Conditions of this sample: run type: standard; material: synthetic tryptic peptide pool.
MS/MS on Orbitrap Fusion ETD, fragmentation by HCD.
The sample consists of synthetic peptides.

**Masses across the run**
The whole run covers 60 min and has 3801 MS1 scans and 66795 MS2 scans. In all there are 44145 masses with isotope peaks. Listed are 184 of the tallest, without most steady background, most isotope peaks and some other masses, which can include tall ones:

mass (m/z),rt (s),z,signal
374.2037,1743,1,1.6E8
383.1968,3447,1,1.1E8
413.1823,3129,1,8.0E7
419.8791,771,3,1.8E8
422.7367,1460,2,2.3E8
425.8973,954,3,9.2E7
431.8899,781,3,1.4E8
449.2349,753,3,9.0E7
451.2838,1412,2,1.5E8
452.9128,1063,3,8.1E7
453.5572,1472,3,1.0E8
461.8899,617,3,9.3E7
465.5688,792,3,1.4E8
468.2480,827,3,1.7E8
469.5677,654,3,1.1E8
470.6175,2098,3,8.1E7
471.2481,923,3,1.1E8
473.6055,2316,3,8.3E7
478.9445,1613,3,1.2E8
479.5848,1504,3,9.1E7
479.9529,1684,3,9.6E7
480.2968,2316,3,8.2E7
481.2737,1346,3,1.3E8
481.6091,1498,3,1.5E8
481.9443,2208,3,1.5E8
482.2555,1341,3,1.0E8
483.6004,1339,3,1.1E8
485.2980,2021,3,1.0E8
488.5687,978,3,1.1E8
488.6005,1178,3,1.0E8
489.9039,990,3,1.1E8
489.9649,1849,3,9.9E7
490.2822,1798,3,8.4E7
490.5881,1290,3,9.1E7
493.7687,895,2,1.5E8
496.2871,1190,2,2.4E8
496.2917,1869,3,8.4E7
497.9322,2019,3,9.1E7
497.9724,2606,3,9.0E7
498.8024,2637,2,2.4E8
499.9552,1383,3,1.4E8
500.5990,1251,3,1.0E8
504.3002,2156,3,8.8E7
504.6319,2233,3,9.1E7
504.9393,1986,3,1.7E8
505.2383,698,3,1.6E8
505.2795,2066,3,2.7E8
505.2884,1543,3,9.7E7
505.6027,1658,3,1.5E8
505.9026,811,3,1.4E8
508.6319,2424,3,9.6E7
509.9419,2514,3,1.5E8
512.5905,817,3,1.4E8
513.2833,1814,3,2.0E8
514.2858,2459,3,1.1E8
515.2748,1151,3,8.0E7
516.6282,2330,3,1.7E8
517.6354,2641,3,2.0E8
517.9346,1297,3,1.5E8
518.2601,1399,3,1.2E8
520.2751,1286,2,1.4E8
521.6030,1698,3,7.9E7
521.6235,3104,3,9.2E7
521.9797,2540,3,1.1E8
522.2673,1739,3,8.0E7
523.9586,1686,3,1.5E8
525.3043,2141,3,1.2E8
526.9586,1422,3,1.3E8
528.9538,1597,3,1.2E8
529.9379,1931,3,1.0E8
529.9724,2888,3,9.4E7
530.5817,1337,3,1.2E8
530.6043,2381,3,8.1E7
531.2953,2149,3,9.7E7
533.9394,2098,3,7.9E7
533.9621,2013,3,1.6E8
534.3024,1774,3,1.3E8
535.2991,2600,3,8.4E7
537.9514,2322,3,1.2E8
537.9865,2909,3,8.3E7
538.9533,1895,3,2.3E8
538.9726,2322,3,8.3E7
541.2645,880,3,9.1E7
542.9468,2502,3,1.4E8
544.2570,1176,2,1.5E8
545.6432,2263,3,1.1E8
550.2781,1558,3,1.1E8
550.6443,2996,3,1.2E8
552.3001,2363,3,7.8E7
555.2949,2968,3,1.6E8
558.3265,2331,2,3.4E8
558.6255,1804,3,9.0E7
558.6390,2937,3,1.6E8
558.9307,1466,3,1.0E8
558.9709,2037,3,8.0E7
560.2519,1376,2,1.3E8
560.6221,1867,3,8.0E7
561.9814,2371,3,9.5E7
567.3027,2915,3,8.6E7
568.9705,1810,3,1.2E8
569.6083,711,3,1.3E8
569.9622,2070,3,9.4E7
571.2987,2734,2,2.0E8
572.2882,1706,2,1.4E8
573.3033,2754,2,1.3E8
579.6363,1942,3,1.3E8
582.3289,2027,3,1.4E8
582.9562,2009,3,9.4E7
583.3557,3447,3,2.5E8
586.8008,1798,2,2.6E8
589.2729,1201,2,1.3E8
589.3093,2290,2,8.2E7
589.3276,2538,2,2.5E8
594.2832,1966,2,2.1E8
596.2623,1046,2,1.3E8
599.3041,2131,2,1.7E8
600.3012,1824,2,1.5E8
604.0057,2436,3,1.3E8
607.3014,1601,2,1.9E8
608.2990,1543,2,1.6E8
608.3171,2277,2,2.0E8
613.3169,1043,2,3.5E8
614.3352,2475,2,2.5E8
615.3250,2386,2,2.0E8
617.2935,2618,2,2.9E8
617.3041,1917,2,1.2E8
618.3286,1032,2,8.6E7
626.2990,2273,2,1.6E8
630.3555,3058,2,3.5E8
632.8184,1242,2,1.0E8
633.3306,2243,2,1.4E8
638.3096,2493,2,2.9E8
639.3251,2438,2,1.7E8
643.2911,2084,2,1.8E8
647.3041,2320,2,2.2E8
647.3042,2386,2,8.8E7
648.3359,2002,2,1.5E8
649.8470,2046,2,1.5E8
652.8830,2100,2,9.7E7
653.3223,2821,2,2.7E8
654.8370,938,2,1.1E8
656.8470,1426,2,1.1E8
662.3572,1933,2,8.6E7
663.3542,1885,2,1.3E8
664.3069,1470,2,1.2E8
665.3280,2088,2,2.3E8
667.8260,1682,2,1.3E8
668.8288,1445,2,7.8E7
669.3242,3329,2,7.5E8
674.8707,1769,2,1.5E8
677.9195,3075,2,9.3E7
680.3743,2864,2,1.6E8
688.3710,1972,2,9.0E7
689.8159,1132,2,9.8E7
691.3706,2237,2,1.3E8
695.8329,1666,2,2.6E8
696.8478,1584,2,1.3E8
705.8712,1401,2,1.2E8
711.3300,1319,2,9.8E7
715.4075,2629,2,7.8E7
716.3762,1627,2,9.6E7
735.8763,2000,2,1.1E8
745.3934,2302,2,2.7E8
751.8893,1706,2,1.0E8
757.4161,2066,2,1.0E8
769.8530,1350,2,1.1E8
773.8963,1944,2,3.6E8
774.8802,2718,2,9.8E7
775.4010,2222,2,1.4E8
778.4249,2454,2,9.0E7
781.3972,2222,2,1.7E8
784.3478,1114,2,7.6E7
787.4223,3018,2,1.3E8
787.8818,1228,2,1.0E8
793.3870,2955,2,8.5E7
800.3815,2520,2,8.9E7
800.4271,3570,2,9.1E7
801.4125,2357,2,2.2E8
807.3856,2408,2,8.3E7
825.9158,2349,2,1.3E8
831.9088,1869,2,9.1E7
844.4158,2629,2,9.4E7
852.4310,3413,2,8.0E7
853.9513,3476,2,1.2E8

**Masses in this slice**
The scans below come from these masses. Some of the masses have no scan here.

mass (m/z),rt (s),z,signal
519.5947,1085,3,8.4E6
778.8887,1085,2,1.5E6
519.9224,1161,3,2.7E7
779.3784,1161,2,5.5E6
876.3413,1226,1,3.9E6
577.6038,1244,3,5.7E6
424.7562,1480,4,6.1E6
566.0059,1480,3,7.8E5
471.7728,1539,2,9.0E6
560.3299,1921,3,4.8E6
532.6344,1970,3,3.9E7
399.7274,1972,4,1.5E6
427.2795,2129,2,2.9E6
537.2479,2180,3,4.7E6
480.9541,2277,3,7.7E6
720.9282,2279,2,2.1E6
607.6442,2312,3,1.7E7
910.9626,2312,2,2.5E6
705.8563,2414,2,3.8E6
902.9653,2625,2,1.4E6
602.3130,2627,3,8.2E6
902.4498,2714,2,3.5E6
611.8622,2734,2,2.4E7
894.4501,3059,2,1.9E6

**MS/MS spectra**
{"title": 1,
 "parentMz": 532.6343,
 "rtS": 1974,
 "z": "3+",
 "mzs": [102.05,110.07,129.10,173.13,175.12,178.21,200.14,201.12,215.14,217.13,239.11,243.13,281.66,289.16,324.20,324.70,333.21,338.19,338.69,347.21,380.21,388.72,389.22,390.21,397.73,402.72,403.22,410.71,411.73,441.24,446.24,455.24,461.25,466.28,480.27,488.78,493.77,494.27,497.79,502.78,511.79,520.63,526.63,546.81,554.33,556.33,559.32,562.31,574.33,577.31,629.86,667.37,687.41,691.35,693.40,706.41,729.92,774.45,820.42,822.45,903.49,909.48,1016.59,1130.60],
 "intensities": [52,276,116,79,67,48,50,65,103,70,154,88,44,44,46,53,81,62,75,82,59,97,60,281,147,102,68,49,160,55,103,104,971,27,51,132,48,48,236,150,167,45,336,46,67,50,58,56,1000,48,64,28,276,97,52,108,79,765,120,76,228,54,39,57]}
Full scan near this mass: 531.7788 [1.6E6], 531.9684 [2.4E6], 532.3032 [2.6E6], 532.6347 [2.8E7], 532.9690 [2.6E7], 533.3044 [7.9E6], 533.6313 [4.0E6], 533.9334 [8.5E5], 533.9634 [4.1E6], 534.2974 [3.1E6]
Rank 1: HTVKNLESLLATNR (99%)
Ions assigned: 102.05 [immonium E], 110.07 [immonium H], 173.13 [int TV-28], 175.12 [y1], 201.12 [int TV], 215.14 [int LE-28], 239.11 [b2], 243.13 [int LE], 281.66 [b5-18^2], 289.16 [y2], 338.19 [b3], 338.69 [b6-17^2], 347.21 [b6^2], 390.21 [y3], 402.72 [b7-18^2], 403.22 [b7-17^2], 411.73 [b7^2], 446.24 [b8-18^2], 455.24 [b8^2], 461.25 [y4], 466.28 [b4], 502.78 [b9-18^2], 511.79 [b9^2], 526.63 [precursor-18^3], 559.32 [b10-18^2], 562.31 [b5-18], 574.33 [y5], 629.86 [y11^2], 687.41 [y6], 693.40 [b6], 729.92 [y13^2], 774.45 [y7], 822.45 [b7], 903.49 [y8], 909.48 [b8]

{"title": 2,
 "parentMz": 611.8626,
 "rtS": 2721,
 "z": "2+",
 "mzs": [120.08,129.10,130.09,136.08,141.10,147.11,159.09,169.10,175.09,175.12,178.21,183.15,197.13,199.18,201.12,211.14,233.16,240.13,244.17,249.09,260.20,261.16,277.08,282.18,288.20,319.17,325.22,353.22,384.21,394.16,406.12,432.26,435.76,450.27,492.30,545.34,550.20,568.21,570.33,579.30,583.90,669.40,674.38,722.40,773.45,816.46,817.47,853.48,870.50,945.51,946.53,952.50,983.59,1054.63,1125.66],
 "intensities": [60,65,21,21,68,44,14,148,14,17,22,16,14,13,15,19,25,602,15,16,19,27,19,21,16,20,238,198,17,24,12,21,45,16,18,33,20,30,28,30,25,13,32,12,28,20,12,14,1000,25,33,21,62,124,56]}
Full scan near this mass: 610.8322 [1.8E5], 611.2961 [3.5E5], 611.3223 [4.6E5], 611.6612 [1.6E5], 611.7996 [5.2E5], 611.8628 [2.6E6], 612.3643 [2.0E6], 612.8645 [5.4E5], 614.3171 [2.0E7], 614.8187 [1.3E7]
Rank 1: PAALPVELLGSR (99%)
Ions assigned: 141.10 [a2], 169.10 [b2], 175.12 [y1], 183.15 [int LP-28], 197.13 [int PV], 211.14 [int LP], 240.13 [b3], 282.18 [int ALP], 319.17 [y3], 325.22 [a4], 353.22 [b4], 432.26 [y4], 435.76 [y8^2], 450.27 [b5], 492.30 [y9^2], 545.34 [y5], 674.38 [y6], 773.45 [y7], 853.48 [y8-17], 870.50 [y8], 983.59 [y9], 1054.63 [y10], 1125.66 [y11]

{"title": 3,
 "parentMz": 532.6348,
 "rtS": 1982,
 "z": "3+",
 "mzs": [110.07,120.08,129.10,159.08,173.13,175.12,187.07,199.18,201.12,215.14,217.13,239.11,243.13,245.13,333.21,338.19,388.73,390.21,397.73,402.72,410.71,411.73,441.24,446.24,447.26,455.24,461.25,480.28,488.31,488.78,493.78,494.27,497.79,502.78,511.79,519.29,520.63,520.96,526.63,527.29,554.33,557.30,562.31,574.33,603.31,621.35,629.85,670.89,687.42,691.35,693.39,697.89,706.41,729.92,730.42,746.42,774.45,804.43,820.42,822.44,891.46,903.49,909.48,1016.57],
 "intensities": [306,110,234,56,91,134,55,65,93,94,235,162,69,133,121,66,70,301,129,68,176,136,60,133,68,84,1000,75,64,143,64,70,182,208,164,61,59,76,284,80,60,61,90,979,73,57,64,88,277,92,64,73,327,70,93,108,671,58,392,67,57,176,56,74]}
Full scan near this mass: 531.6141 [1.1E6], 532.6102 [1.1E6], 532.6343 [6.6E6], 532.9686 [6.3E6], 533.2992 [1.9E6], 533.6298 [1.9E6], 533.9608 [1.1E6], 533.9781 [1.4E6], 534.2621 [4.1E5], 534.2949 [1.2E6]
Same precursor as scan 1 and at about the same time. The peaks in common include that scan's y3, y4, y5, y6, y7, y8, y11^2 and y13^2.
Rank 1: HTVKNLESLLATNR (99%)
Ions assigned: 110.07 [immonium H], 173.13 [int TV-28], 175.12 [y1], 201.12 [int TV], 215.14 [int LE-28], 239.11 [b2], 243.13 [int LE], 390.21 [y3], 402.72 [b7-18^2], 411.73 [b7^2], 446.24 [b8-18^2], 455.24 [b8^2], 461.25 [y4], 502.78 [b9-18^2], 511.79 [b9^2], 526.63 [precursor-18^3], 557.30 [y5-17], 562.31 [b5-18], 574.33 [y5], 621.35 [y11-17^2], 629.85 [y11^2], 670.89 [y12-17^2], 687.42 [y6], 693.39 [b6], 729.92 [y13^2], 730.42 [y13^2 isotope], 774.45 [y7], 804.43 [b7-18], 822.44 [b7], 891.46 [b8-18], 903.49 [y8], 909.48 [b8], 1016.57 [y9]

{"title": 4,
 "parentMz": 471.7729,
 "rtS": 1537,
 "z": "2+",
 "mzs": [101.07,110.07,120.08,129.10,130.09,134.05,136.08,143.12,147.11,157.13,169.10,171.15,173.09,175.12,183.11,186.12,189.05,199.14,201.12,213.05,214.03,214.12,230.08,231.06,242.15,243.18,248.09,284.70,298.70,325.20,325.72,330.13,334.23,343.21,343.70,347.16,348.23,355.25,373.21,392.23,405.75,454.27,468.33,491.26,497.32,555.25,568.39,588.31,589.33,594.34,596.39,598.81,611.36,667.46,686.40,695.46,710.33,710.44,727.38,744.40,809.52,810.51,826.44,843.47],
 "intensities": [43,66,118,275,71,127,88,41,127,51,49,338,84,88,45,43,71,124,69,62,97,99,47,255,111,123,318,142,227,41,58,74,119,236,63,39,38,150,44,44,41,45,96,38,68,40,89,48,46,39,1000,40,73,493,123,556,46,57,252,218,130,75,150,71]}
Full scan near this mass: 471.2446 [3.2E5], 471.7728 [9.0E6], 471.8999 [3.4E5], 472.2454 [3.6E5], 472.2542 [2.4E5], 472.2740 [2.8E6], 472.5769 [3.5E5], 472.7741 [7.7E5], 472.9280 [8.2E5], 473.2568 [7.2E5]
Rank 1: VVRLQVND (99%)
Ions assigned: 101.07 [immonium Q], 134.05 [y1], 171.15 [a2], 186.12 [int VN-28], 199.14 [b2], 214.12 [int VN], 230.08 [y2-18], 231.06 [y2-17], 242.15 [int LQ], 248.09 [y2], 298.70 [b5^2], 330.13 [y3-17], 347.16 [y3], 348.23 [b6^2], 355.25 [b3], 468.33 [b4], 497.32 [int VRLQ], 568.39 [a5], 596.39 [b5], 667.46 [a6], 695.46 [b6], 727.38 [y6-17], 744.40 [y6], 826.44 [y7-17], 843.47 [y7]

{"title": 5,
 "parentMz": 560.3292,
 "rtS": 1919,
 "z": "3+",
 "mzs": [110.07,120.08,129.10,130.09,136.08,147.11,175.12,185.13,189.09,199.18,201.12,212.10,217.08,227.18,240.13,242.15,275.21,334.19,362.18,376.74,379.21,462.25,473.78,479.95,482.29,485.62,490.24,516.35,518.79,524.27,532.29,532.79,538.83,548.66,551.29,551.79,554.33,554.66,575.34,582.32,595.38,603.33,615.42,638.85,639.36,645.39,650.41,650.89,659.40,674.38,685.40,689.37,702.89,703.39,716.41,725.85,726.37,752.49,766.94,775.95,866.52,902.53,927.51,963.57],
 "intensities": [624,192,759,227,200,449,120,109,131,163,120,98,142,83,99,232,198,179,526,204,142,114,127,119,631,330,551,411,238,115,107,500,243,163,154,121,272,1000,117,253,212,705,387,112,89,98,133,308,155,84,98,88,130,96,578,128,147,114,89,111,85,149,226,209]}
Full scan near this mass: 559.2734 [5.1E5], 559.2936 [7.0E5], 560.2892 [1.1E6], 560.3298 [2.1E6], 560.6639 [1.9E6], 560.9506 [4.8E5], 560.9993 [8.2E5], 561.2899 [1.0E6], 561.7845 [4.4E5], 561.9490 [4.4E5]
Rank 1: [Gln->pyro-Glu]-QLHQLLPNHVLQKK (99%)
Ions assigned: 110.07 [immonium H], 129.10 [y1-18], 130.09 [y1-17], 147.11 [y1], 199.18 [int LL-28], 212.10 [int PN], 227.18 [int LL], 242.15 [int QL], 275.21 [y2], 334.19 [a3], 362.18 [b3], 376.74 [y6^2], 379.21 [int LHQ], 462.25 [a4], 473.78 [y8-17^2], 482.29 [y8^2], 485.62 [y12^3], 490.24 [b4], 516.35 [y4], 524.27 [b9-17^2], 532.79 [b9^2], 538.83 [y9^2], 554.33 [precursor-18^3], 554.66 [precursor-17^3], 575.34 [a5], 582.32 [b10^2], 595.38 [y10^2], 603.33 [b5], 615.42 [y5], 650.89 [y11-17^2], 659.40 [y11^2], 689.37 [int PNHVLQ], 702.89 [b12^2], 703.39 [b12^2 isotope], 716.41 [b6], 766.94 [b13^2], 866.52 [y7], 927.51 [b8], 963.57 [y8]

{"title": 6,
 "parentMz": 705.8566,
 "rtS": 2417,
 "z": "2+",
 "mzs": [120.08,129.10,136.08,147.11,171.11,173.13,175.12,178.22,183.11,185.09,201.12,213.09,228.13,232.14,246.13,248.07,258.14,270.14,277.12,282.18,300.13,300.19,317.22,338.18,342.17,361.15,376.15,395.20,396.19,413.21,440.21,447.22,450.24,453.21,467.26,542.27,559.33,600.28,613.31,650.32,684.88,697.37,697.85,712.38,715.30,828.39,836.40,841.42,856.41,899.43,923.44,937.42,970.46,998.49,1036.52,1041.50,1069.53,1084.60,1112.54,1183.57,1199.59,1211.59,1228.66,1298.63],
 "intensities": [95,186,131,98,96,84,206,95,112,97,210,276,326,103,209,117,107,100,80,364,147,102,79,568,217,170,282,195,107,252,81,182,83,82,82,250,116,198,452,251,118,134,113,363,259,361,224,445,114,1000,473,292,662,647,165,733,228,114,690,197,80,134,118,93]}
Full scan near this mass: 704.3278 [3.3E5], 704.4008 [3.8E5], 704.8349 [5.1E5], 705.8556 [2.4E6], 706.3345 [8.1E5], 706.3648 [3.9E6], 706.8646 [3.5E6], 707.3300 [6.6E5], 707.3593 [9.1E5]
Rank 1: LNNAVALDFDYR (99%)
Ions assigned: 120.08 [immonium F], 136.08 [immonium Y], 175.12 [y1], 228.13 [b2], 300.13 [int NNA], 338.18 [y2], 342.17 [b3], 395.20 [b4-18], 396.19 [b4-17], 413.21 [b4], 447.22 [int ALDF], 453.21 [y3], 600.28 [y4], 715.30 [y5], 828.39 [y6], 899.43 [y7], 998.49 [y8], 1069.53 [y9], 1183.57 [y10]

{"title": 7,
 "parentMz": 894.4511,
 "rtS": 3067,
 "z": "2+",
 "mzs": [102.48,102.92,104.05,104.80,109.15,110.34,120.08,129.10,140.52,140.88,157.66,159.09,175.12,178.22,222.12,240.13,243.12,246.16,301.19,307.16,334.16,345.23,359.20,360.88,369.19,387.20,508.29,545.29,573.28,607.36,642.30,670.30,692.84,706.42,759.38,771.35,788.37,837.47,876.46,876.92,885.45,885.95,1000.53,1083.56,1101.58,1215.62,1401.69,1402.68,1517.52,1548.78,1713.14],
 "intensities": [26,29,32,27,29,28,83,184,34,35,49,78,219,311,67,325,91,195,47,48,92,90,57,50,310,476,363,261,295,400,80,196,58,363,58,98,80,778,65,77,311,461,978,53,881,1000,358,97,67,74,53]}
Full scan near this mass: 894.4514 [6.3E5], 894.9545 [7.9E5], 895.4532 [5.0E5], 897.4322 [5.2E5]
Rank 1: [Gln->pyro-Glu]-QKFWNTYMVVYVAR (99%)
Ions assigned: 104.05 [immonium M], 120.08 [immonium F], 159.09 [immonium W], 175.12 [y1], 222.12 [b2-18], 240.13 [b2], 246.16 [y2], 334.16 [int FW], 345.23 [y3], 359.20 [a3], 369.19 [b3-18], 387.20 [b3], 508.29 [y4], 545.29 [a4], 573.28 [b4], 607.36 [y5], 670.30 [b5-17], 692.84 [y11-17^2], 706.42 [y6], 771.35 [b6-17], 788.37 [b6], 837.47 [y7], 885.45 [precursor-18^2], 885.95 [precursor-17^2], 1000.53 [y8], 1083.56 [y9-18], 1101.58 [y9], 1215.62 [y10], 1401.69 [y11], 1402.68 [y11 isotope], 1548.78 [y12]

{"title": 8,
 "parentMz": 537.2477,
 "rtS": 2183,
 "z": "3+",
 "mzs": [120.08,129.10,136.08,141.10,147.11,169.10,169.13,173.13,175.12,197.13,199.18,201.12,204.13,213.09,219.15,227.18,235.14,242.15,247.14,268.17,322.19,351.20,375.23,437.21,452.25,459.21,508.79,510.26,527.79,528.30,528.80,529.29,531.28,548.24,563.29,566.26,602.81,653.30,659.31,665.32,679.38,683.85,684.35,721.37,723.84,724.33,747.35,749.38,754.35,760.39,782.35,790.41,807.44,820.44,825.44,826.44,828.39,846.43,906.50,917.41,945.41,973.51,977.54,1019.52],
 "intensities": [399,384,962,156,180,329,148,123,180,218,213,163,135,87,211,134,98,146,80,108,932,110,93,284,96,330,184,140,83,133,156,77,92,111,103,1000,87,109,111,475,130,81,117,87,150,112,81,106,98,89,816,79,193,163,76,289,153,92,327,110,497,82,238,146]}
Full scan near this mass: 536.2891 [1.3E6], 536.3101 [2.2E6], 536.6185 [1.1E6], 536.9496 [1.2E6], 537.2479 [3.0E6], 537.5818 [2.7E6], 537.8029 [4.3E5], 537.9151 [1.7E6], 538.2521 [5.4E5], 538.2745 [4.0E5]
Rank 1: YERFGEYVEDFR (99%)
Ions assigned: 120.08 [immonium F], 136.08 [immonium Y], 175.12 [y1], 322.19 [y2], 437.21 [y3], 548.24 [y4-18], 566.26 [y4], 653.30 [b5], 659.31 [y10^2], 665.32 [y5], 723.84 [y11^2], 754.35 [a6], 782.35 [b6], 828.39 [y6], 917.41 [a7], 945.41 [b7]

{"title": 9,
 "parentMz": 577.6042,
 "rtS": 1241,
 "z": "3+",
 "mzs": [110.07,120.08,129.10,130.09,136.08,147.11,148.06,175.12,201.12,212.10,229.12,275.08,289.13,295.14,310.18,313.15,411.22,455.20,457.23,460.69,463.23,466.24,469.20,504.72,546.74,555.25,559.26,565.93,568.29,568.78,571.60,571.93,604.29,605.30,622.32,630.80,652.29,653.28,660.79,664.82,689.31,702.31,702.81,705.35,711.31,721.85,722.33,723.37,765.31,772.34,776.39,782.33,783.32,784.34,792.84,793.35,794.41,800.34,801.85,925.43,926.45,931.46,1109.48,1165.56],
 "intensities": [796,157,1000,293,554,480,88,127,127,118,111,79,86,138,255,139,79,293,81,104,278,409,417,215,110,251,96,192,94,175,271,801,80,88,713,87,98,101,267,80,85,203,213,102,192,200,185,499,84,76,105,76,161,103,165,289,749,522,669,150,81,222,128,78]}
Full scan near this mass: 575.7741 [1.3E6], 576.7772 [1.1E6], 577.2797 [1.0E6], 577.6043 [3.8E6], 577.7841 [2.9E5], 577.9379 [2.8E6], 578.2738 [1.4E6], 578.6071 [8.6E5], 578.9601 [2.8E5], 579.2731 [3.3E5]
Rank 1: KC[Carbamidomethyl]NYSFHATPNTYK (99%)
Ions assigned: 110.07 [immonium H], 120.08 [immonium F], 129.10 [y1-18], 130.09 [y1-17], 136.08 [immonium Y], 147.11 [y1], 212.10 [int PN], 275.08 [int C[Carbamidomethyl]N], 289.13 [b2], 295.14 [int TPN-18], 310.18 [y2], 313.15 [int TPN], 411.22 [y3], 457.23 [y8-18^2], 460.69 [b7-17^2], 466.24 [y8^2], 469.20 [b7^2], 504.72 [b8^2], 546.74 [b9-17^2], 555.25 [b9^2], 571.60 [precursor-18^3], 571.93 [precursor-17^3], 605.30 [y5-17], 622.32 [y5], 653.28 [b5], 660.79 [b11^2], 664.82 [y11^2], 702.31 [b12-18^2], 702.81 [b12-18^2 isotope], 705.35 [y6-18], 711.31 [b12^2], 721.85 [y12^2], 723.37 [y6], 772.34 [a6], 776.39 [y7-18], 782.33 [b6-18], 783.32 [b6-17], 784.34 [b13-17^2], 792.84 [b13^2], 793.35 [y13-17^2], 794.41 [y7], 800.34 [b6], 801.85 [y13^2], 931.46 [y8], 1109.48 [b9], 1165.56 [y10]

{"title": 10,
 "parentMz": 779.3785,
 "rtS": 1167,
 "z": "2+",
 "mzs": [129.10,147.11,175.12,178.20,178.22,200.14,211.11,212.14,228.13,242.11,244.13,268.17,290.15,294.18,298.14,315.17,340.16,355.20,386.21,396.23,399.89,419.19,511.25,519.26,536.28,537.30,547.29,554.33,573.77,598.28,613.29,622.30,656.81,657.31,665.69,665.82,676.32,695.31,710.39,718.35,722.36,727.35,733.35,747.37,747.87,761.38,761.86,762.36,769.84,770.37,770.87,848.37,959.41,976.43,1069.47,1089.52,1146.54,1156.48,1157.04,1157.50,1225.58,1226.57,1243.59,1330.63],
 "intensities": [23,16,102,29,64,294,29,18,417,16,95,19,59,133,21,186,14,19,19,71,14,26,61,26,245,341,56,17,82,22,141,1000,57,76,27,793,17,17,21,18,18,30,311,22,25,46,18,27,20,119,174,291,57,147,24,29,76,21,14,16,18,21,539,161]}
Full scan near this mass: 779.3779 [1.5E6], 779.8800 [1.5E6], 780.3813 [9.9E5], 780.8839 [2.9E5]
Rank 1: NISPGLQN[Deamidated]GEKEDR (99%)
Ions assigned: 175.12 [y1], 200.14 [a2], 211.11 [b2-17], 228.13 [b2], 242.11 [int SPG], 268.17 [int PGL], 290.15 [y2], 298.14 [b3-17], 315.17 [b3], 355.20 [int ISPG], 396.23 [int PGLQ], 419.19 [y3], 511.25 [int PGLQN[Deamidated]], 547.29 [y4], 573.77 [y10^2], 613.29 [y11-18^2], 622.30 [y11^2], 656.81 [y12-18^2], 657.31 [y12-18^2 isotope], 665.82 [y12^2], 722.36 [y13^2], 733.35 [y6], 770.37 [precursor-18^2], 770.87 [precursor-17^2], 848.37 [y7], 959.41 [y8-17], 976.43 [y8], 1089.52 [y9], 1146.54 [y10], 1225.58 [y11-18], 1226.57 [y11-17], 1243.59 [y11], 1330.63 [y12]

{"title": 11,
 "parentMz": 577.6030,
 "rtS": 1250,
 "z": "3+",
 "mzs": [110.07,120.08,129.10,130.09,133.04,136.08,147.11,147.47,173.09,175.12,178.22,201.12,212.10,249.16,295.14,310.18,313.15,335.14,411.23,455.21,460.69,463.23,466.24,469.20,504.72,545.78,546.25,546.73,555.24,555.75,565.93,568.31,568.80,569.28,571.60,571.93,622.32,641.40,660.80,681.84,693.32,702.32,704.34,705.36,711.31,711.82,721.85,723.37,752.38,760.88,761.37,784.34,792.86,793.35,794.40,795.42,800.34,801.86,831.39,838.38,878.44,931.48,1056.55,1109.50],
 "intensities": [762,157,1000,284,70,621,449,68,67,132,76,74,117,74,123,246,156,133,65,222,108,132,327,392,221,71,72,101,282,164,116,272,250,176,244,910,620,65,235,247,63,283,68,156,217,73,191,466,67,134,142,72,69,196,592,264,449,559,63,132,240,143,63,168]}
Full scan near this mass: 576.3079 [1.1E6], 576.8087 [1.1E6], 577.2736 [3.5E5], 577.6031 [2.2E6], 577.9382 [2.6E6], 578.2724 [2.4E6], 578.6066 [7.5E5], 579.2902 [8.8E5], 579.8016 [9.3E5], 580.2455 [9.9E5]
The same precursor as scan 9 and at about the same time. The peaks in common include scan 9's y3, y5, y6, y7, y8, y8^2, y12^2 and y13^2.
Rank 1: KC[Carbamidomethyl]NYSFHATPNTYK (99%)
Ions assigned: 110.07 [immonium H], 120.08 [immonium F], 129.10 [y1-18], 130.09 [y1-17], 133.04 [immonium C(cam)], 136.08 [immonium Y], 147.11 [y1], 173.09 [int AT], 212.10 [int PN], 295.14 [int TPN-18], 310.18 [y2], 313.15 [int TPN], 411.23 [y3], 460.69 [b7-17^2], 466.24 [y8^2], 469.20 [b7^2], 504.72 [b8^2], 546.25 [b9-18^2], 546.73 [b9-17^2], 555.24 [b9^2], 571.60 [precursor-18^3], 571.93 [precursor-17^3], 622.32 [y5], 660.80 [b11^2], 702.32 [b12-18^2], 705.36 [y6-18], 711.31 [b12^2], 711.82 [b12^2 isotope], 721.85 [y12^2], 723.37 [y6], 784.34 [b13-17^2], 792.86 [b13^2], 793.35 [y13-17^2], 794.40 [y7], 795.42 [y7 isotope], 800.34 [b6], 801.86 [y13^2], 931.48 [y8], 1109.50 [b9]

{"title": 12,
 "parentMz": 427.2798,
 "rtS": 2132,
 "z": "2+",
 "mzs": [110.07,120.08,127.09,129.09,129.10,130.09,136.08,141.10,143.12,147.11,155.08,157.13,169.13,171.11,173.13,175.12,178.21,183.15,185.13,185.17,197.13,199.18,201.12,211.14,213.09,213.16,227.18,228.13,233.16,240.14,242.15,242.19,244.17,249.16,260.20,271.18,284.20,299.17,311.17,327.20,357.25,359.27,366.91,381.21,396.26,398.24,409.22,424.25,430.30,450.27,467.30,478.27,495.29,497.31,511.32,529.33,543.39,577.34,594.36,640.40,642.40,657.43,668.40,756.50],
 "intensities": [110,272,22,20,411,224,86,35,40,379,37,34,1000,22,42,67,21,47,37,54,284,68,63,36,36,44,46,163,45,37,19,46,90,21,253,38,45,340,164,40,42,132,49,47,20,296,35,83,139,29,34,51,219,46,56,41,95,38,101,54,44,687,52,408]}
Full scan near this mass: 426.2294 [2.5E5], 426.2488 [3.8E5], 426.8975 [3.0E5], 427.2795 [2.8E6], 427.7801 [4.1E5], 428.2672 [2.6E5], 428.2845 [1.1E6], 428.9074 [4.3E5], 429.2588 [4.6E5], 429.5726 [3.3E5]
Rank 1: PVNLAVLK (98%)
Ions assigned: 129.10 [y1-18], 130.09 [y1-17], 143.12 [int AV-28], 147.11 [y1], 157.13 [int LA-28], 169.13 [a2], 171.11 [int AV], 185.13 [int LA], 185.17 [int VL-28], 197.13 [b2], 213.16 [int VL], 228.13 [int NL], 242.19 [y2-18], 260.20 [y2], 284.20 [int LAV], 299.17 [int NLA], 311.17 [b3], 327.20 [int VNL], 359.27 [y3], 396.26 [a4], 398.24 [int VNLA], 424.25 [b4], 430.30 [y4], 467.30 [a5], 478.27 [b5-17], 495.29 [b5], 543.39 [y5], 577.34 [b6-17], 594.36 [b6], 640.40 [y6-17], 657.43 [y6], 756.50 [y7]

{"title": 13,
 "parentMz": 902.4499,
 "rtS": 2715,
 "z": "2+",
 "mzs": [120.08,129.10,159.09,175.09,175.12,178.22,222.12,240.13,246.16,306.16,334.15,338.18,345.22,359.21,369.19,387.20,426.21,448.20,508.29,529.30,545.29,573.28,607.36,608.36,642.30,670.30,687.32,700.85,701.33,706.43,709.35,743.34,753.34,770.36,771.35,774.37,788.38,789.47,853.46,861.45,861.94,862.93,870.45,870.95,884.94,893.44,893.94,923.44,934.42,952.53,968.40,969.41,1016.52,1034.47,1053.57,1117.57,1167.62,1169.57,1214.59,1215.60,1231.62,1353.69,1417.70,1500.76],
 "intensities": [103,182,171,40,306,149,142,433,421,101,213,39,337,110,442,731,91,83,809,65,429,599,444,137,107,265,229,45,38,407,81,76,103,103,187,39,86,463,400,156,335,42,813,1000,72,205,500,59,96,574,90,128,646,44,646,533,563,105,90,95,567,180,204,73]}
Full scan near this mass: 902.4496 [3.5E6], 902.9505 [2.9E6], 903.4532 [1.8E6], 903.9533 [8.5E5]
Compared with scan 7, this peptide measures about 16.00 Da heavier. The peaks in common include scan 7's b4, b6, y1, y2, y3, y4, y5 and y6. Moved by the same mass: that scan's y7 to 853.46, y8 to 1016.52, y9 to 1117.57, y10 to 1231.62, y11 to 1417.70.
Rank 1: [Gln->pyro-Glu]-QKFWNTYM[Oxidation]VVYVAR (99%)
Ions assigned: 120.08 [immonium F], 159.09 [immonium W], 175.12 [y1], 222.12 [b2-18], 240.13 [b2], 246.16 [y2], 306.16 [int FW-28], 334.15 [int FW], 345.22 [y3], 359.21 [a3], 369.19 [b3-18], 387.20 [b3], 448.20 [int FWN], 508.29 [y4], 545.29 [a4], 573.28 [b4], 607.36 [y5], 608.36 [y5 isotope], 670.30 [b5-17], 687.32 [b5], 700.85 [y11-17^2], 706.43 [y6], 709.35 [y11^2], 770.36 [b6-18], 771.35 [b6-17], 774.37 [y12-17^2], 788.38 [b6], 789.47 [y7-64], 853.46 [y7], 870.45 [precursor-64^2], 870.95 [precursor-64^2 isotope], 893.44 [precursor-18^2], 893.94 [precursor-17^2], 934.42 [b7-17], 952.53 [y8-64], 1016.52 [y8], 1034.47 [b8-64], 1053.57 [y9-64], 1117.57 [y9], 1167.62 [y10-64], 1214.59 [y10-17], 1215.60 [y10-17 isotope], 1231.62 [y10], 1353.69 [y11-64], 1417.70 [y11], 1500.76 [y12-64]

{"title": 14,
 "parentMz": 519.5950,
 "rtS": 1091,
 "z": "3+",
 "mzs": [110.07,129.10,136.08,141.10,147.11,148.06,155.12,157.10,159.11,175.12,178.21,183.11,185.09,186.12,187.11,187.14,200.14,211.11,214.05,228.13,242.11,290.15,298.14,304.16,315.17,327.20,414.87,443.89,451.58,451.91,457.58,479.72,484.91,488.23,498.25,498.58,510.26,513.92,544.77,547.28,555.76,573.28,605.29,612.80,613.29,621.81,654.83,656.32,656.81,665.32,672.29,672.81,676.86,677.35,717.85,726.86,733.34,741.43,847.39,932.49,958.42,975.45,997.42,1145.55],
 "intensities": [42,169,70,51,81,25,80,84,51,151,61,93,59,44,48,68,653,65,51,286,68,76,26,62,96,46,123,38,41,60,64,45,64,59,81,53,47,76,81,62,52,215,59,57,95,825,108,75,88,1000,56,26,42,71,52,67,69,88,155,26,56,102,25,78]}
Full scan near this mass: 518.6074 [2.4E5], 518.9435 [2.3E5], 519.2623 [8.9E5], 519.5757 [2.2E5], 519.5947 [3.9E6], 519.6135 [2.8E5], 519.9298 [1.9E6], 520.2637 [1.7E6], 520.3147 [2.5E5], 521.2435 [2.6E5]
Compared with scan 10, this peptide measures about 0.98 Da lighter. Shared peaks include that scan's b2, b3, y1, y2, y4 and y6. Moved by the same mass, divided by the ion's charge: that scan's y7 to 847.39, y8 to 975.45, y10 to 1145.55, y10^2 to 573.28, y11^2 to 621.81.
Rank 1: NISPGLQNGEKEDR (99%)
Ions assigned: 157.10 [int SP-28], 175.12 [y1], 185.09 [int SP], 200.14 [a2], 211.11 [b2-17], 228.13 [b2], 242.11 [int SPG], 290.15 [y2], 298.14 [b3-17], 315.17 [b3], 414.87 [y11^3], 443.89 [y12^3], 479.72 [y8-17^2], 488.23 [y8^2], 513.92 [precursor-17^3], 544.77 [y9^2], 547.28 [y4], 573.28 [y10^2], 612.80 [y11-18^2], 613.29 [y11-17^2], 621.81 [y11^2], 656.32 [y12-18^2], 656.81 [y12-17^2], 665.32 [y12^2], 733.34 [y6], 847.39 [y7], 958.42 [y8-17], 975.45 [y8], 1145.55 [y10]

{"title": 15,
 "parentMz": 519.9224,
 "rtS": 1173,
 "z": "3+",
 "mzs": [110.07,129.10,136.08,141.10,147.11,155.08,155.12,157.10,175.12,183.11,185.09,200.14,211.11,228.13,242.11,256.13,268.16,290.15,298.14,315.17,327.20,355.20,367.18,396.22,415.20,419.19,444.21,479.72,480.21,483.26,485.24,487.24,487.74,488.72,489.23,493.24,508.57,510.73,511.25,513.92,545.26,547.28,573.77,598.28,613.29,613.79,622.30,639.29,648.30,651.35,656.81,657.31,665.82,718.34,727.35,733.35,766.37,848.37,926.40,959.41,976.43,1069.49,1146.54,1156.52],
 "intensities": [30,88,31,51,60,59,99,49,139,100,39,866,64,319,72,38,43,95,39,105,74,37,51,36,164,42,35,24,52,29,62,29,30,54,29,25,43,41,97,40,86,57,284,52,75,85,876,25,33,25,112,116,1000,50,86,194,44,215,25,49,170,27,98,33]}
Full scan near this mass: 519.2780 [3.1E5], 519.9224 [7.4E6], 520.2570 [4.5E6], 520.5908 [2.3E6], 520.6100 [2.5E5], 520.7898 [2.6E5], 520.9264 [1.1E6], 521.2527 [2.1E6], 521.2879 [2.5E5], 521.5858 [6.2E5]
Same neutral mass as scan 10, in a different charge state and at about the same time. Recurring here: that scan's y4, y6, y7, y8, y10, y10^2, y11^2 and y12^2.
Rank 1: NISPGLQN[Deamidated]GEKEDR (99%)
Ions assigned: 155.08 [int PG], 157.10 [int SP-28], 175.12 [y1], 185.09 [int SP], 200.14 [a2], 211.11 [b2-17], 228.13 [b2], 242.11 [int SPG], 268.16 [int PGL], 290.15 [y2], 298.14 [b3-17], 315.17 [b3], 355.20 [int ISPG], 367.18 [y6^2], 396.22 [int PGLQ], 415.20 [y11^3], 419.19 [y3], 444.21 [y12^3], 479.72 [y8-18^2], 480.21 [y8-17^2], 488.72 [y8^2], 489.23 [y8^2 isotope], 511.25 [int PGLQN[Deamidated]], 545.26 [y9^2], 547.28 [y4], 573.77 [y10^2], 613.29 [y11-18^2], 613.79 [y11-17^2], 622.30 [y11^2], 656.81 [y12-18^2], 657.31 [y12-17^2], 665.82 [y12^2], 733.35 [y6], 848.37 [y7], 959.41 [y8-17], 976.43 [y8], 1146.54 [y10]

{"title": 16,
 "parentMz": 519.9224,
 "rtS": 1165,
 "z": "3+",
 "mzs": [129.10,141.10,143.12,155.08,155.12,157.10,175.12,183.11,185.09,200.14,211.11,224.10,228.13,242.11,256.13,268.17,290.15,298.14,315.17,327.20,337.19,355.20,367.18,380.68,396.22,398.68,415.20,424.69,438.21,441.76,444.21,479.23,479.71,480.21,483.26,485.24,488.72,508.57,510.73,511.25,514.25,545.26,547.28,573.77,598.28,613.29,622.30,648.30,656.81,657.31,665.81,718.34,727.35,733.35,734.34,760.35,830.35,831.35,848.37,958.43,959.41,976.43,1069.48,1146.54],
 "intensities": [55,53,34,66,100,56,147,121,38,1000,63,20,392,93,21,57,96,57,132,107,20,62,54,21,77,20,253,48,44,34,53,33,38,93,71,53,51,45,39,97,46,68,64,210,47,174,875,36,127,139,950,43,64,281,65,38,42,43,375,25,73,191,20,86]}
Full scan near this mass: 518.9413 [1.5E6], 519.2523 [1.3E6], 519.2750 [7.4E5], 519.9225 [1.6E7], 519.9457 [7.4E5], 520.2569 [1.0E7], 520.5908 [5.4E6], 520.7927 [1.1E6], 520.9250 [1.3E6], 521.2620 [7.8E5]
The same precursor as scan 15 and at about the same time. Shared peaks include that scan's y8^2, y9^2, y10, y10^2, y11^2, y11^3, y12^2 and y12^3.
Rank 1: NISPGLQN[Deamidated]GEKEDR (99%)
Ions assigned: 155.08 [int PG], 157.10 [int SP-28], 175.12 [y1], 185.09 [int SP], 200.14 [a2], 211.11 [b2-17], 224.10 [int SPG-18], 228.13 [b2], 242.11 [int SPG], 268.17 [int PGL], 290.15 [y2], 298.14 [b3-17], 315.17 [b3], 355.20 [int ISPG], 367.18 [y6^2], 396.22 [int PGLQ], 415.20 [y11^3], 424.69 [y7^2], 444.21 [y12^3], 479.71 [y8-18^2], 480.21 [y8-17^2], 488.72 [y8^2], 511.25 [int PGLQN[Deamidated]], 514.25 [precursor-17^3], 545.26 [y9^2], 547.28 [y4], 573.77 [y10^2], 613.29 [y11-18^2], 622.30 [y11^2], 656.81 [y12-18^2], 657.31 [y12-17^2], 665.81 [y12^2], 733.35 [y6], 734.34 [y6 isotope], 831.35 [y7-17], 848.37 [y7], 959.41 [y8-17], 976.43 [y8], 1146.54 [y10]

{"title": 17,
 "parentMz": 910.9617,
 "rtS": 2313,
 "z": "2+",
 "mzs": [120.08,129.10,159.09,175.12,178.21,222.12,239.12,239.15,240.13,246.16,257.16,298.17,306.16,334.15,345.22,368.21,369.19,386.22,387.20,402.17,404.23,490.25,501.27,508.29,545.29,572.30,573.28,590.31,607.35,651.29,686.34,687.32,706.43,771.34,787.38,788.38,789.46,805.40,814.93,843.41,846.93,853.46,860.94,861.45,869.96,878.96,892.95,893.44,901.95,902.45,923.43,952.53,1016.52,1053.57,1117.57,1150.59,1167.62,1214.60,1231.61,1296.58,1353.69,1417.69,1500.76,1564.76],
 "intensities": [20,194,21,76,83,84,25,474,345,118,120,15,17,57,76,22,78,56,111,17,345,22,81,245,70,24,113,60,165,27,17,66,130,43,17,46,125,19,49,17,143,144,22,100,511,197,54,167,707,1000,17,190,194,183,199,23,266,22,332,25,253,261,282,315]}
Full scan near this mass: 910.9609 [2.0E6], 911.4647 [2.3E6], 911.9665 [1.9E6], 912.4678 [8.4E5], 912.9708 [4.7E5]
Compared with scan 13, this peptide measures about 17.02 Da heavier. Shared peaks include that scan's y4, y5, y6, y7, y8, y9, y10 and y11. Moved by the same mass: that scan's b2 to 257.16, b3 to 404.23, b4 to 590.31, b6 to 805.40.
Rank 1: QKFWNTYM[Oxidation]VVYVAR (99%)
Ions assigned: 120.08 [immonium F], 159.09 [immonium W], 175.12 [y1], 239.15 [b2-18], 240.13 [b2-17], 246.16 [y2], 257.16 [b2], 306.16 [int FW-28], 334.15 [int FW], 345.22 [y3], 386.22 [b3-18], 387.20 [b3-17], 402.17 [int WNT], 404.23 [b3], 508.29 [y4], 573.28 [b4-17], 590.31 [b4], 607.35 [y5], 686.34 [b5-18], 687.32 [b5-17], 706.43 [y6], 787.38 [b6-18], 789.46 [y7-64], 805.40 [b6], 814.93 [y13-64^2], 846.93 [y13^2], 853.46 [y7], 878.96 [precursor-64^2], 901.95 [precursor-18^2], 902.45 [precursor-17^2], 952.53 [y8-64], 1016.52 [y8], 1053.57 [y9-64], 1117.57 [y9], 1167.62 [y10-64], 1231.61 [y10], 1353.69 [y11-64], 1417.69 [y11], 1500.76 [y12-64], 1564.76 [y12]

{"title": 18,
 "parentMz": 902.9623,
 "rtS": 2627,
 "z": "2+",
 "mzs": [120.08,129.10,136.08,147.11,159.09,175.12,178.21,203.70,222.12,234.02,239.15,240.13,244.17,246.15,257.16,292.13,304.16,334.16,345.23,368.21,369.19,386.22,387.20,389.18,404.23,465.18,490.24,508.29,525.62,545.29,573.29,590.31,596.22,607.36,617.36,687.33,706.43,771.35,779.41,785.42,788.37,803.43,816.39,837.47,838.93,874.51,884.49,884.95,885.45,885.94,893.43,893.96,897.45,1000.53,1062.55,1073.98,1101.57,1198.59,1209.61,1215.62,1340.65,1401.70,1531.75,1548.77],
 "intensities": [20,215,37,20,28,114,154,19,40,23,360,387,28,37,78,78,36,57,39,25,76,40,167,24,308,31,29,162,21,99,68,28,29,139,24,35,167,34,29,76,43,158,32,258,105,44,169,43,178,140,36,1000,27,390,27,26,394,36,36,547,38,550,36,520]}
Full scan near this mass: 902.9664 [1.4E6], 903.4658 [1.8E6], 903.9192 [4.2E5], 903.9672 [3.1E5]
Against scan 17, this peptide measures about 16.00 Da lighter. The peaks in common include scan 17's b3, b4, y1, y2, y3, y4, y5 and y6. Shifted by that mass: scan 17's y7 to 837.47, y8 to 1000.53, y9 to 1101.57, y10 to 1215.62, y11 to 1401.70.
Rank 1: QKFWNTYMVVYVAR (99%)
Ions assigned: 120.08 [immonium F], 136.08 [immonium Y], 159.09 [immonium W], 175.12 [y1], 239.15 [b2-18], 240.13 [b2-17], 246.15 [y2], 257.16 [b2], 334.16 [int FW], 345.23 [y3], 386.22 [b3-18], 387.20 [b3-17], 404.23 [b3], 508.29 [y4], 573.29 [b4-17], 590.31 [b4], 607.36 [y5], 687.33 [b5-17], 706.43 [y6], 788.37 [b6-17], 837.47 [y7], 838.93 [y13^2], 893.96 [precursor-18^2], 1000.53 [y8], 1101.57 [y9], 1198.59 [b9], 1215.62 [y10], 1401.70 [y11], 1531.75 [y12-17], 1548.77 [y12]

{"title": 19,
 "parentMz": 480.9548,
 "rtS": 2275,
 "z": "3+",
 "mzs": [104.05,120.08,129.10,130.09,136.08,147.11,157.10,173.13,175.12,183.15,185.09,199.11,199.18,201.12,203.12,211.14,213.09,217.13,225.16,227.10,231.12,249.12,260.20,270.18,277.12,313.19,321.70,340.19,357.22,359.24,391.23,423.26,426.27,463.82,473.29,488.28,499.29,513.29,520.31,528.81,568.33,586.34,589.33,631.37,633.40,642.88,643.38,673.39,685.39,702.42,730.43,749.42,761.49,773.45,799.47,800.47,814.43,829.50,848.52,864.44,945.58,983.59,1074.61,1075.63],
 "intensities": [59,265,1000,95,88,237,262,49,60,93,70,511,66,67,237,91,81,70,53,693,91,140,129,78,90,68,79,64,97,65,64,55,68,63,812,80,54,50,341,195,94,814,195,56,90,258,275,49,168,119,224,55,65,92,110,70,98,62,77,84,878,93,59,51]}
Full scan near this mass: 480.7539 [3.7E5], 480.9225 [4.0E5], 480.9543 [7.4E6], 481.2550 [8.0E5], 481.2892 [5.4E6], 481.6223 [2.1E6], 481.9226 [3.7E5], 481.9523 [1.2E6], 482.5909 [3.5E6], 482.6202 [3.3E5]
Rank 1: GVIPEPSKLPYIK (99%)
Ions assigned: 129.10 [a2], 130.09 [y1-17], 136.08 [immonium Y], 147.11 [y1], 157.10 [b2], 183.15 [int IP-28], 185.09 [int PS], 199.11 [int PE-28], 211.14 [int IP], 227.10 [int PE], 260.20 [y2], 270.18 [b3], 313.19 [int PSK], 340.19 [int IPE], 391.23 [y10^3], 423.26 [y3], 426.27 [int PSKL], 473.29 [y8^2], 520.31 [y4], 528.81 [y9-18^2], 586.34 [y10^2], 633.40 [y5], 642.88 [y11^2], 643.38 [y11^2 isotope], 761.49 [y6], 848.52 [y7], 945.58 [y8], 1074.61 [y9], 1075.63 [y9 isotope]

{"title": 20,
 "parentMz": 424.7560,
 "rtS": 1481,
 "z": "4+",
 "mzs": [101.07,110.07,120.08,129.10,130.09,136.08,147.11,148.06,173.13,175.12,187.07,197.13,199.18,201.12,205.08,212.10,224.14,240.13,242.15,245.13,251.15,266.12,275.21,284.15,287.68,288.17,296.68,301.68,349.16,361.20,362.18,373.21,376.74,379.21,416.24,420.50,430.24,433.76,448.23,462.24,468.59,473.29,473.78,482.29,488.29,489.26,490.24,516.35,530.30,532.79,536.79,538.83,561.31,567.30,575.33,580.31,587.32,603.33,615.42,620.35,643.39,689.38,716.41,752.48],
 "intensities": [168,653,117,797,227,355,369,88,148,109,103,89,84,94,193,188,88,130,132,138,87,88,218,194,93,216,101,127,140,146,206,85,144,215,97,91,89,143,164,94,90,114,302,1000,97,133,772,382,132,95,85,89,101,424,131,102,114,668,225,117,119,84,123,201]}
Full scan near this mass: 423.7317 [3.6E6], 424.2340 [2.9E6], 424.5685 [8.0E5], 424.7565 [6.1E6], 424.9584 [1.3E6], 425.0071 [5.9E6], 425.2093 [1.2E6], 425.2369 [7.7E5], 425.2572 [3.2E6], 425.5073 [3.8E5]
Relative to scan 5, this peptide measures about 17.03 Da heavier. Shared peaks include scan 5's y1, y2, y4, y5, y6^2, y8^2 and y9^2. Shifted by that mass: scan 5's b3 to 379.21, b5 to 620.35.
Rank 1: QLHQLLPNHVLQKK (99%)
Ions assigned: 101.07 [a1], 110.07 [immonium H], 129.10 [y1-18], 130.09 [y1-17], 147.11 [y1], 212.10 [int PN], 224.14 [b2-18], 242.15 [b2], 245.13 [b4-18^2], 251.15 [int LH], 266.12 [int HQ], 275.21 [y2], 301.68 [b5-18^2], 349.16 [int PNH], 361.20 [b9^3], 362.18 [b3-17], 376.74 [y6^2], 379.21 [b3], 420.50 [precursor-17^4], 433.76 [y7^2], 448.23 [int PNHV], 462.24 [int LPNH], 473.78 [y8-17^2], 482.29 [y8^2], 489.26 [b4-18], 490.24 [b4-17], 516.35 [y4], 532.79 [b9-17^2], 538.83 [y9^2], 561.31 [int PNHVL], 603.33 [b5-17], 615.42 [y5], 620.35 [b5], 689.38 [int PNHVLQ], 716.41 [b6-17], 752.48 [y6]

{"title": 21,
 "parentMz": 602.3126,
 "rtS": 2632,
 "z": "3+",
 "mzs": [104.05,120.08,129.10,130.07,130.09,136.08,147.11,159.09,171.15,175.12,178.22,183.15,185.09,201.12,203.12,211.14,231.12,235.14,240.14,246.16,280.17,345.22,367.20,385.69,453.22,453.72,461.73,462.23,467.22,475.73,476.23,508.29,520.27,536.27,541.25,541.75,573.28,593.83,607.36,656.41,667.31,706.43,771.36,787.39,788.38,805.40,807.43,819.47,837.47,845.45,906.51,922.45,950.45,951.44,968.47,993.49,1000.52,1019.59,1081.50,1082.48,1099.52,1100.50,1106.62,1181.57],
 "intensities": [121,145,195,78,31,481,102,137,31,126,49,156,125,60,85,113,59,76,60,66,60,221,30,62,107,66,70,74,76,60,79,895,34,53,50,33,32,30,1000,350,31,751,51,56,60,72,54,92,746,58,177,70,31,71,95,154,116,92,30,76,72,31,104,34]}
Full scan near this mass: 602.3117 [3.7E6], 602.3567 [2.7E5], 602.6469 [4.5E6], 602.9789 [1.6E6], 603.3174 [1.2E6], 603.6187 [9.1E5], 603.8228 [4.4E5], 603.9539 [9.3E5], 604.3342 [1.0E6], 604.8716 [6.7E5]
The same neutral mass as scan 18, in a different charge state and at about the same time. The peaks in common include scan 18's y1, y2, y3, y4, y5, y6, y7 and y8.
Rank 1: QKFWNTYMVVYVAR (99%)
Ions assigned: 104.05 [immonium M], 120.08 [b2-18^2], 136.08 [immonium Y], 159.09 [immonium W], 175.12 [y1], 203.12 [int MV-28], 231.12 [int MV], 240.14 [b2-17], 246.16 [y2], 345.22 [y3], 475.73 [b7-18^2], 476.23 [b7-17^2], 508.29 [y4], 541.25 [b8-18^2], 541.75 [b8-17^2], 573.28 [b4-17], 607.36 [y5], 706.43 [y6], 787.39 [b6-18], 788.38 [b6-17], 805.40 [b6], 837.47 [y7], 950.45 [b7-18], 951.44 [b7-17], 968.47 [b7], 1000.52 [y8], 1081.50 [b8-18], 1082.48 [b8-17], 1099.52 [b8]

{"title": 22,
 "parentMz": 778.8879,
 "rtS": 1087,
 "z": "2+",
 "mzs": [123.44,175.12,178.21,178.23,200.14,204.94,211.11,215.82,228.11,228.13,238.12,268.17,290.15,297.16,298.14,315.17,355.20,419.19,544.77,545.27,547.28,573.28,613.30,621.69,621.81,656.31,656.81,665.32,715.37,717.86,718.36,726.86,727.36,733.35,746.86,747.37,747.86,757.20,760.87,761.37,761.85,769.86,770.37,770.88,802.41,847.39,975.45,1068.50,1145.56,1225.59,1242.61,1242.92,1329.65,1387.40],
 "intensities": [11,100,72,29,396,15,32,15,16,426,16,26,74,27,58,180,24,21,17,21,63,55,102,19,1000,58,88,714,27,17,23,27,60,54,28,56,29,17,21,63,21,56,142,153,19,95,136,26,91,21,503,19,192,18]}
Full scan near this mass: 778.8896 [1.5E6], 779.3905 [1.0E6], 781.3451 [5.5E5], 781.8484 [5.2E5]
The same neutral mass as scan 14, in a different charge state and at about the same time. Shared peaks include scan 14's y6, y7, y8, y9^2, y10, y10^2, y11^2 and y12^2.
Rank 1: NISPGLQNGEKEDR (99%)
Ions assigned: 175.12 [y1], 200.14 [a2], 211.11 [b2-17], 228.13 [b2], 268.17 [int PGL], 290.15 [y2], 297.16 [b3-18], 298.14 [b3-17], 315.17 [b3], 355.20 [int ISPG], 419.19 [y3], 544.77 [y9^2], 545.27 [y9^2 isotope], 547.28 [y4], 573.28 [y10^2], 613.30 [y11-17^2], 621.81 [y11^2], 656.31 [y12-18^2], 656.81 [y12-17^2], 665.32 [y12^2], 733.35 [y6], 770.37 [precursor-17^2], 770.88 [precursor-17^2 isotope], 847.39 [y7], 975.45 [y8], 1145.56 [y10], 1225.59 [y11-17], 1242.61 [y11], 1329.65 [y12]

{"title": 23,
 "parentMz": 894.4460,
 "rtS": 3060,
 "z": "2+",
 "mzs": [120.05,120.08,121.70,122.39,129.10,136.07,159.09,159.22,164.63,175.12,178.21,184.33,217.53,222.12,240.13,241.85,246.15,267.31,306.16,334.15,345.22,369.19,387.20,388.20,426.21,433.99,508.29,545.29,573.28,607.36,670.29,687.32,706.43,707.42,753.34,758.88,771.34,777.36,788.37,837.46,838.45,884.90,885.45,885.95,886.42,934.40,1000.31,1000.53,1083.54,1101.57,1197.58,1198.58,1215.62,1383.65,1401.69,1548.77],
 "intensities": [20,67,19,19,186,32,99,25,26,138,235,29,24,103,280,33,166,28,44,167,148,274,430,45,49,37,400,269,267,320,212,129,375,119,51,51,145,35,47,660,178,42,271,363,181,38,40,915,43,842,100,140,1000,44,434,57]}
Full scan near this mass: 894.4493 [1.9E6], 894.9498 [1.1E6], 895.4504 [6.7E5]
The same precursor as scan 7 and at about the same time. Recurring here: scan 7's y5, y6, y7, y8, y9, y10, y11 and y12.
Rank 1: [Gln->pyro-Glu]-QKFWNTYMVVYVAR (90%)
Ions assigned: 120.08 [immonium F], 136.07 [immonium Y], 159.09 [immonium W], 175.12 [y1], 222.12 [b2-18], 240.13 [b2], 246.15 [y2], 306.16 [int FW-28], 334.15 [int FW], 345.22 [y3], 369.19 [b3-18], 387.20 [b3], 388.20 [b3 isotope], 508.29 [y4], 545.29 [a4], 573.28 [b4], 607.36 [y5], 670.29 [b5-17], 687.32 [b5], 706.43 [y6], 707.42 [y6 isotope], 771.34 [b6-17], 788.37 [b6], 837.46 [y7], 838.45 [y7 isotope], 885.45 [precursor-18^2], 885.95 [precursor-17^2], 934.40 [b7-17], 1000.53 [y8], 1101.57 [y9], 1198.58 [y10-17], 1215.62 [y10], 1401.69 [y11], 1548.77 [y12]

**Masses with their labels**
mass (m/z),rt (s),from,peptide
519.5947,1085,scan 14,NISPGLQNGEKEDR
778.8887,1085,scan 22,NISPGLQNGEKEDR
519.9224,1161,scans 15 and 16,NISPGLQN[Deamidated]GEKEDR
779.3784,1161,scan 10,NISPGLQN[Deamidated]GEKEDR
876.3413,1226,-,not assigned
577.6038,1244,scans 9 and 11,KC[Carbamidomethyl]NYSFHATPNTYK
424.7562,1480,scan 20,QLHQLLPNHVLQKK
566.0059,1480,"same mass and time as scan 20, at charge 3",QLHQLLPNHVLQKK
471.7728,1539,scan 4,VVRLQVND
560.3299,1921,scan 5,[Gln->pyro-Glu]-QLHQLLPNHVLQKK
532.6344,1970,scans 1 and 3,HTVKNLESLLATNR
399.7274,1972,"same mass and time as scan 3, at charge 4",HTVKNLESLLATNR
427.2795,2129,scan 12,PVNLAVLK
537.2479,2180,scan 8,YERFGEYVEDFR
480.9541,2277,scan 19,GVIPEPSKLPYIK
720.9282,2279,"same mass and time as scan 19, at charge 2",GVIPEPSKLPYIK
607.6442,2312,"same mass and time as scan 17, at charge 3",QKFWNTYM[Oxidation]VVYVAR
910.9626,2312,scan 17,QKFWNTYM[Oxidation]VVYVAR
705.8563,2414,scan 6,LNNAVALDFDYR
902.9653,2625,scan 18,QKFWNTYMVVYVAR
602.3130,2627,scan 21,QKFWNTYMVVYVAR
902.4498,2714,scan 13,[Gln->pyro-Glu]-QKFWNTYM[Oxidation]VVYVAR
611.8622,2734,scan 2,PAALPVELLGSR
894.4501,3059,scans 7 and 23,[Gln->pyro-Glu]-QKFWNTYMVVYVAR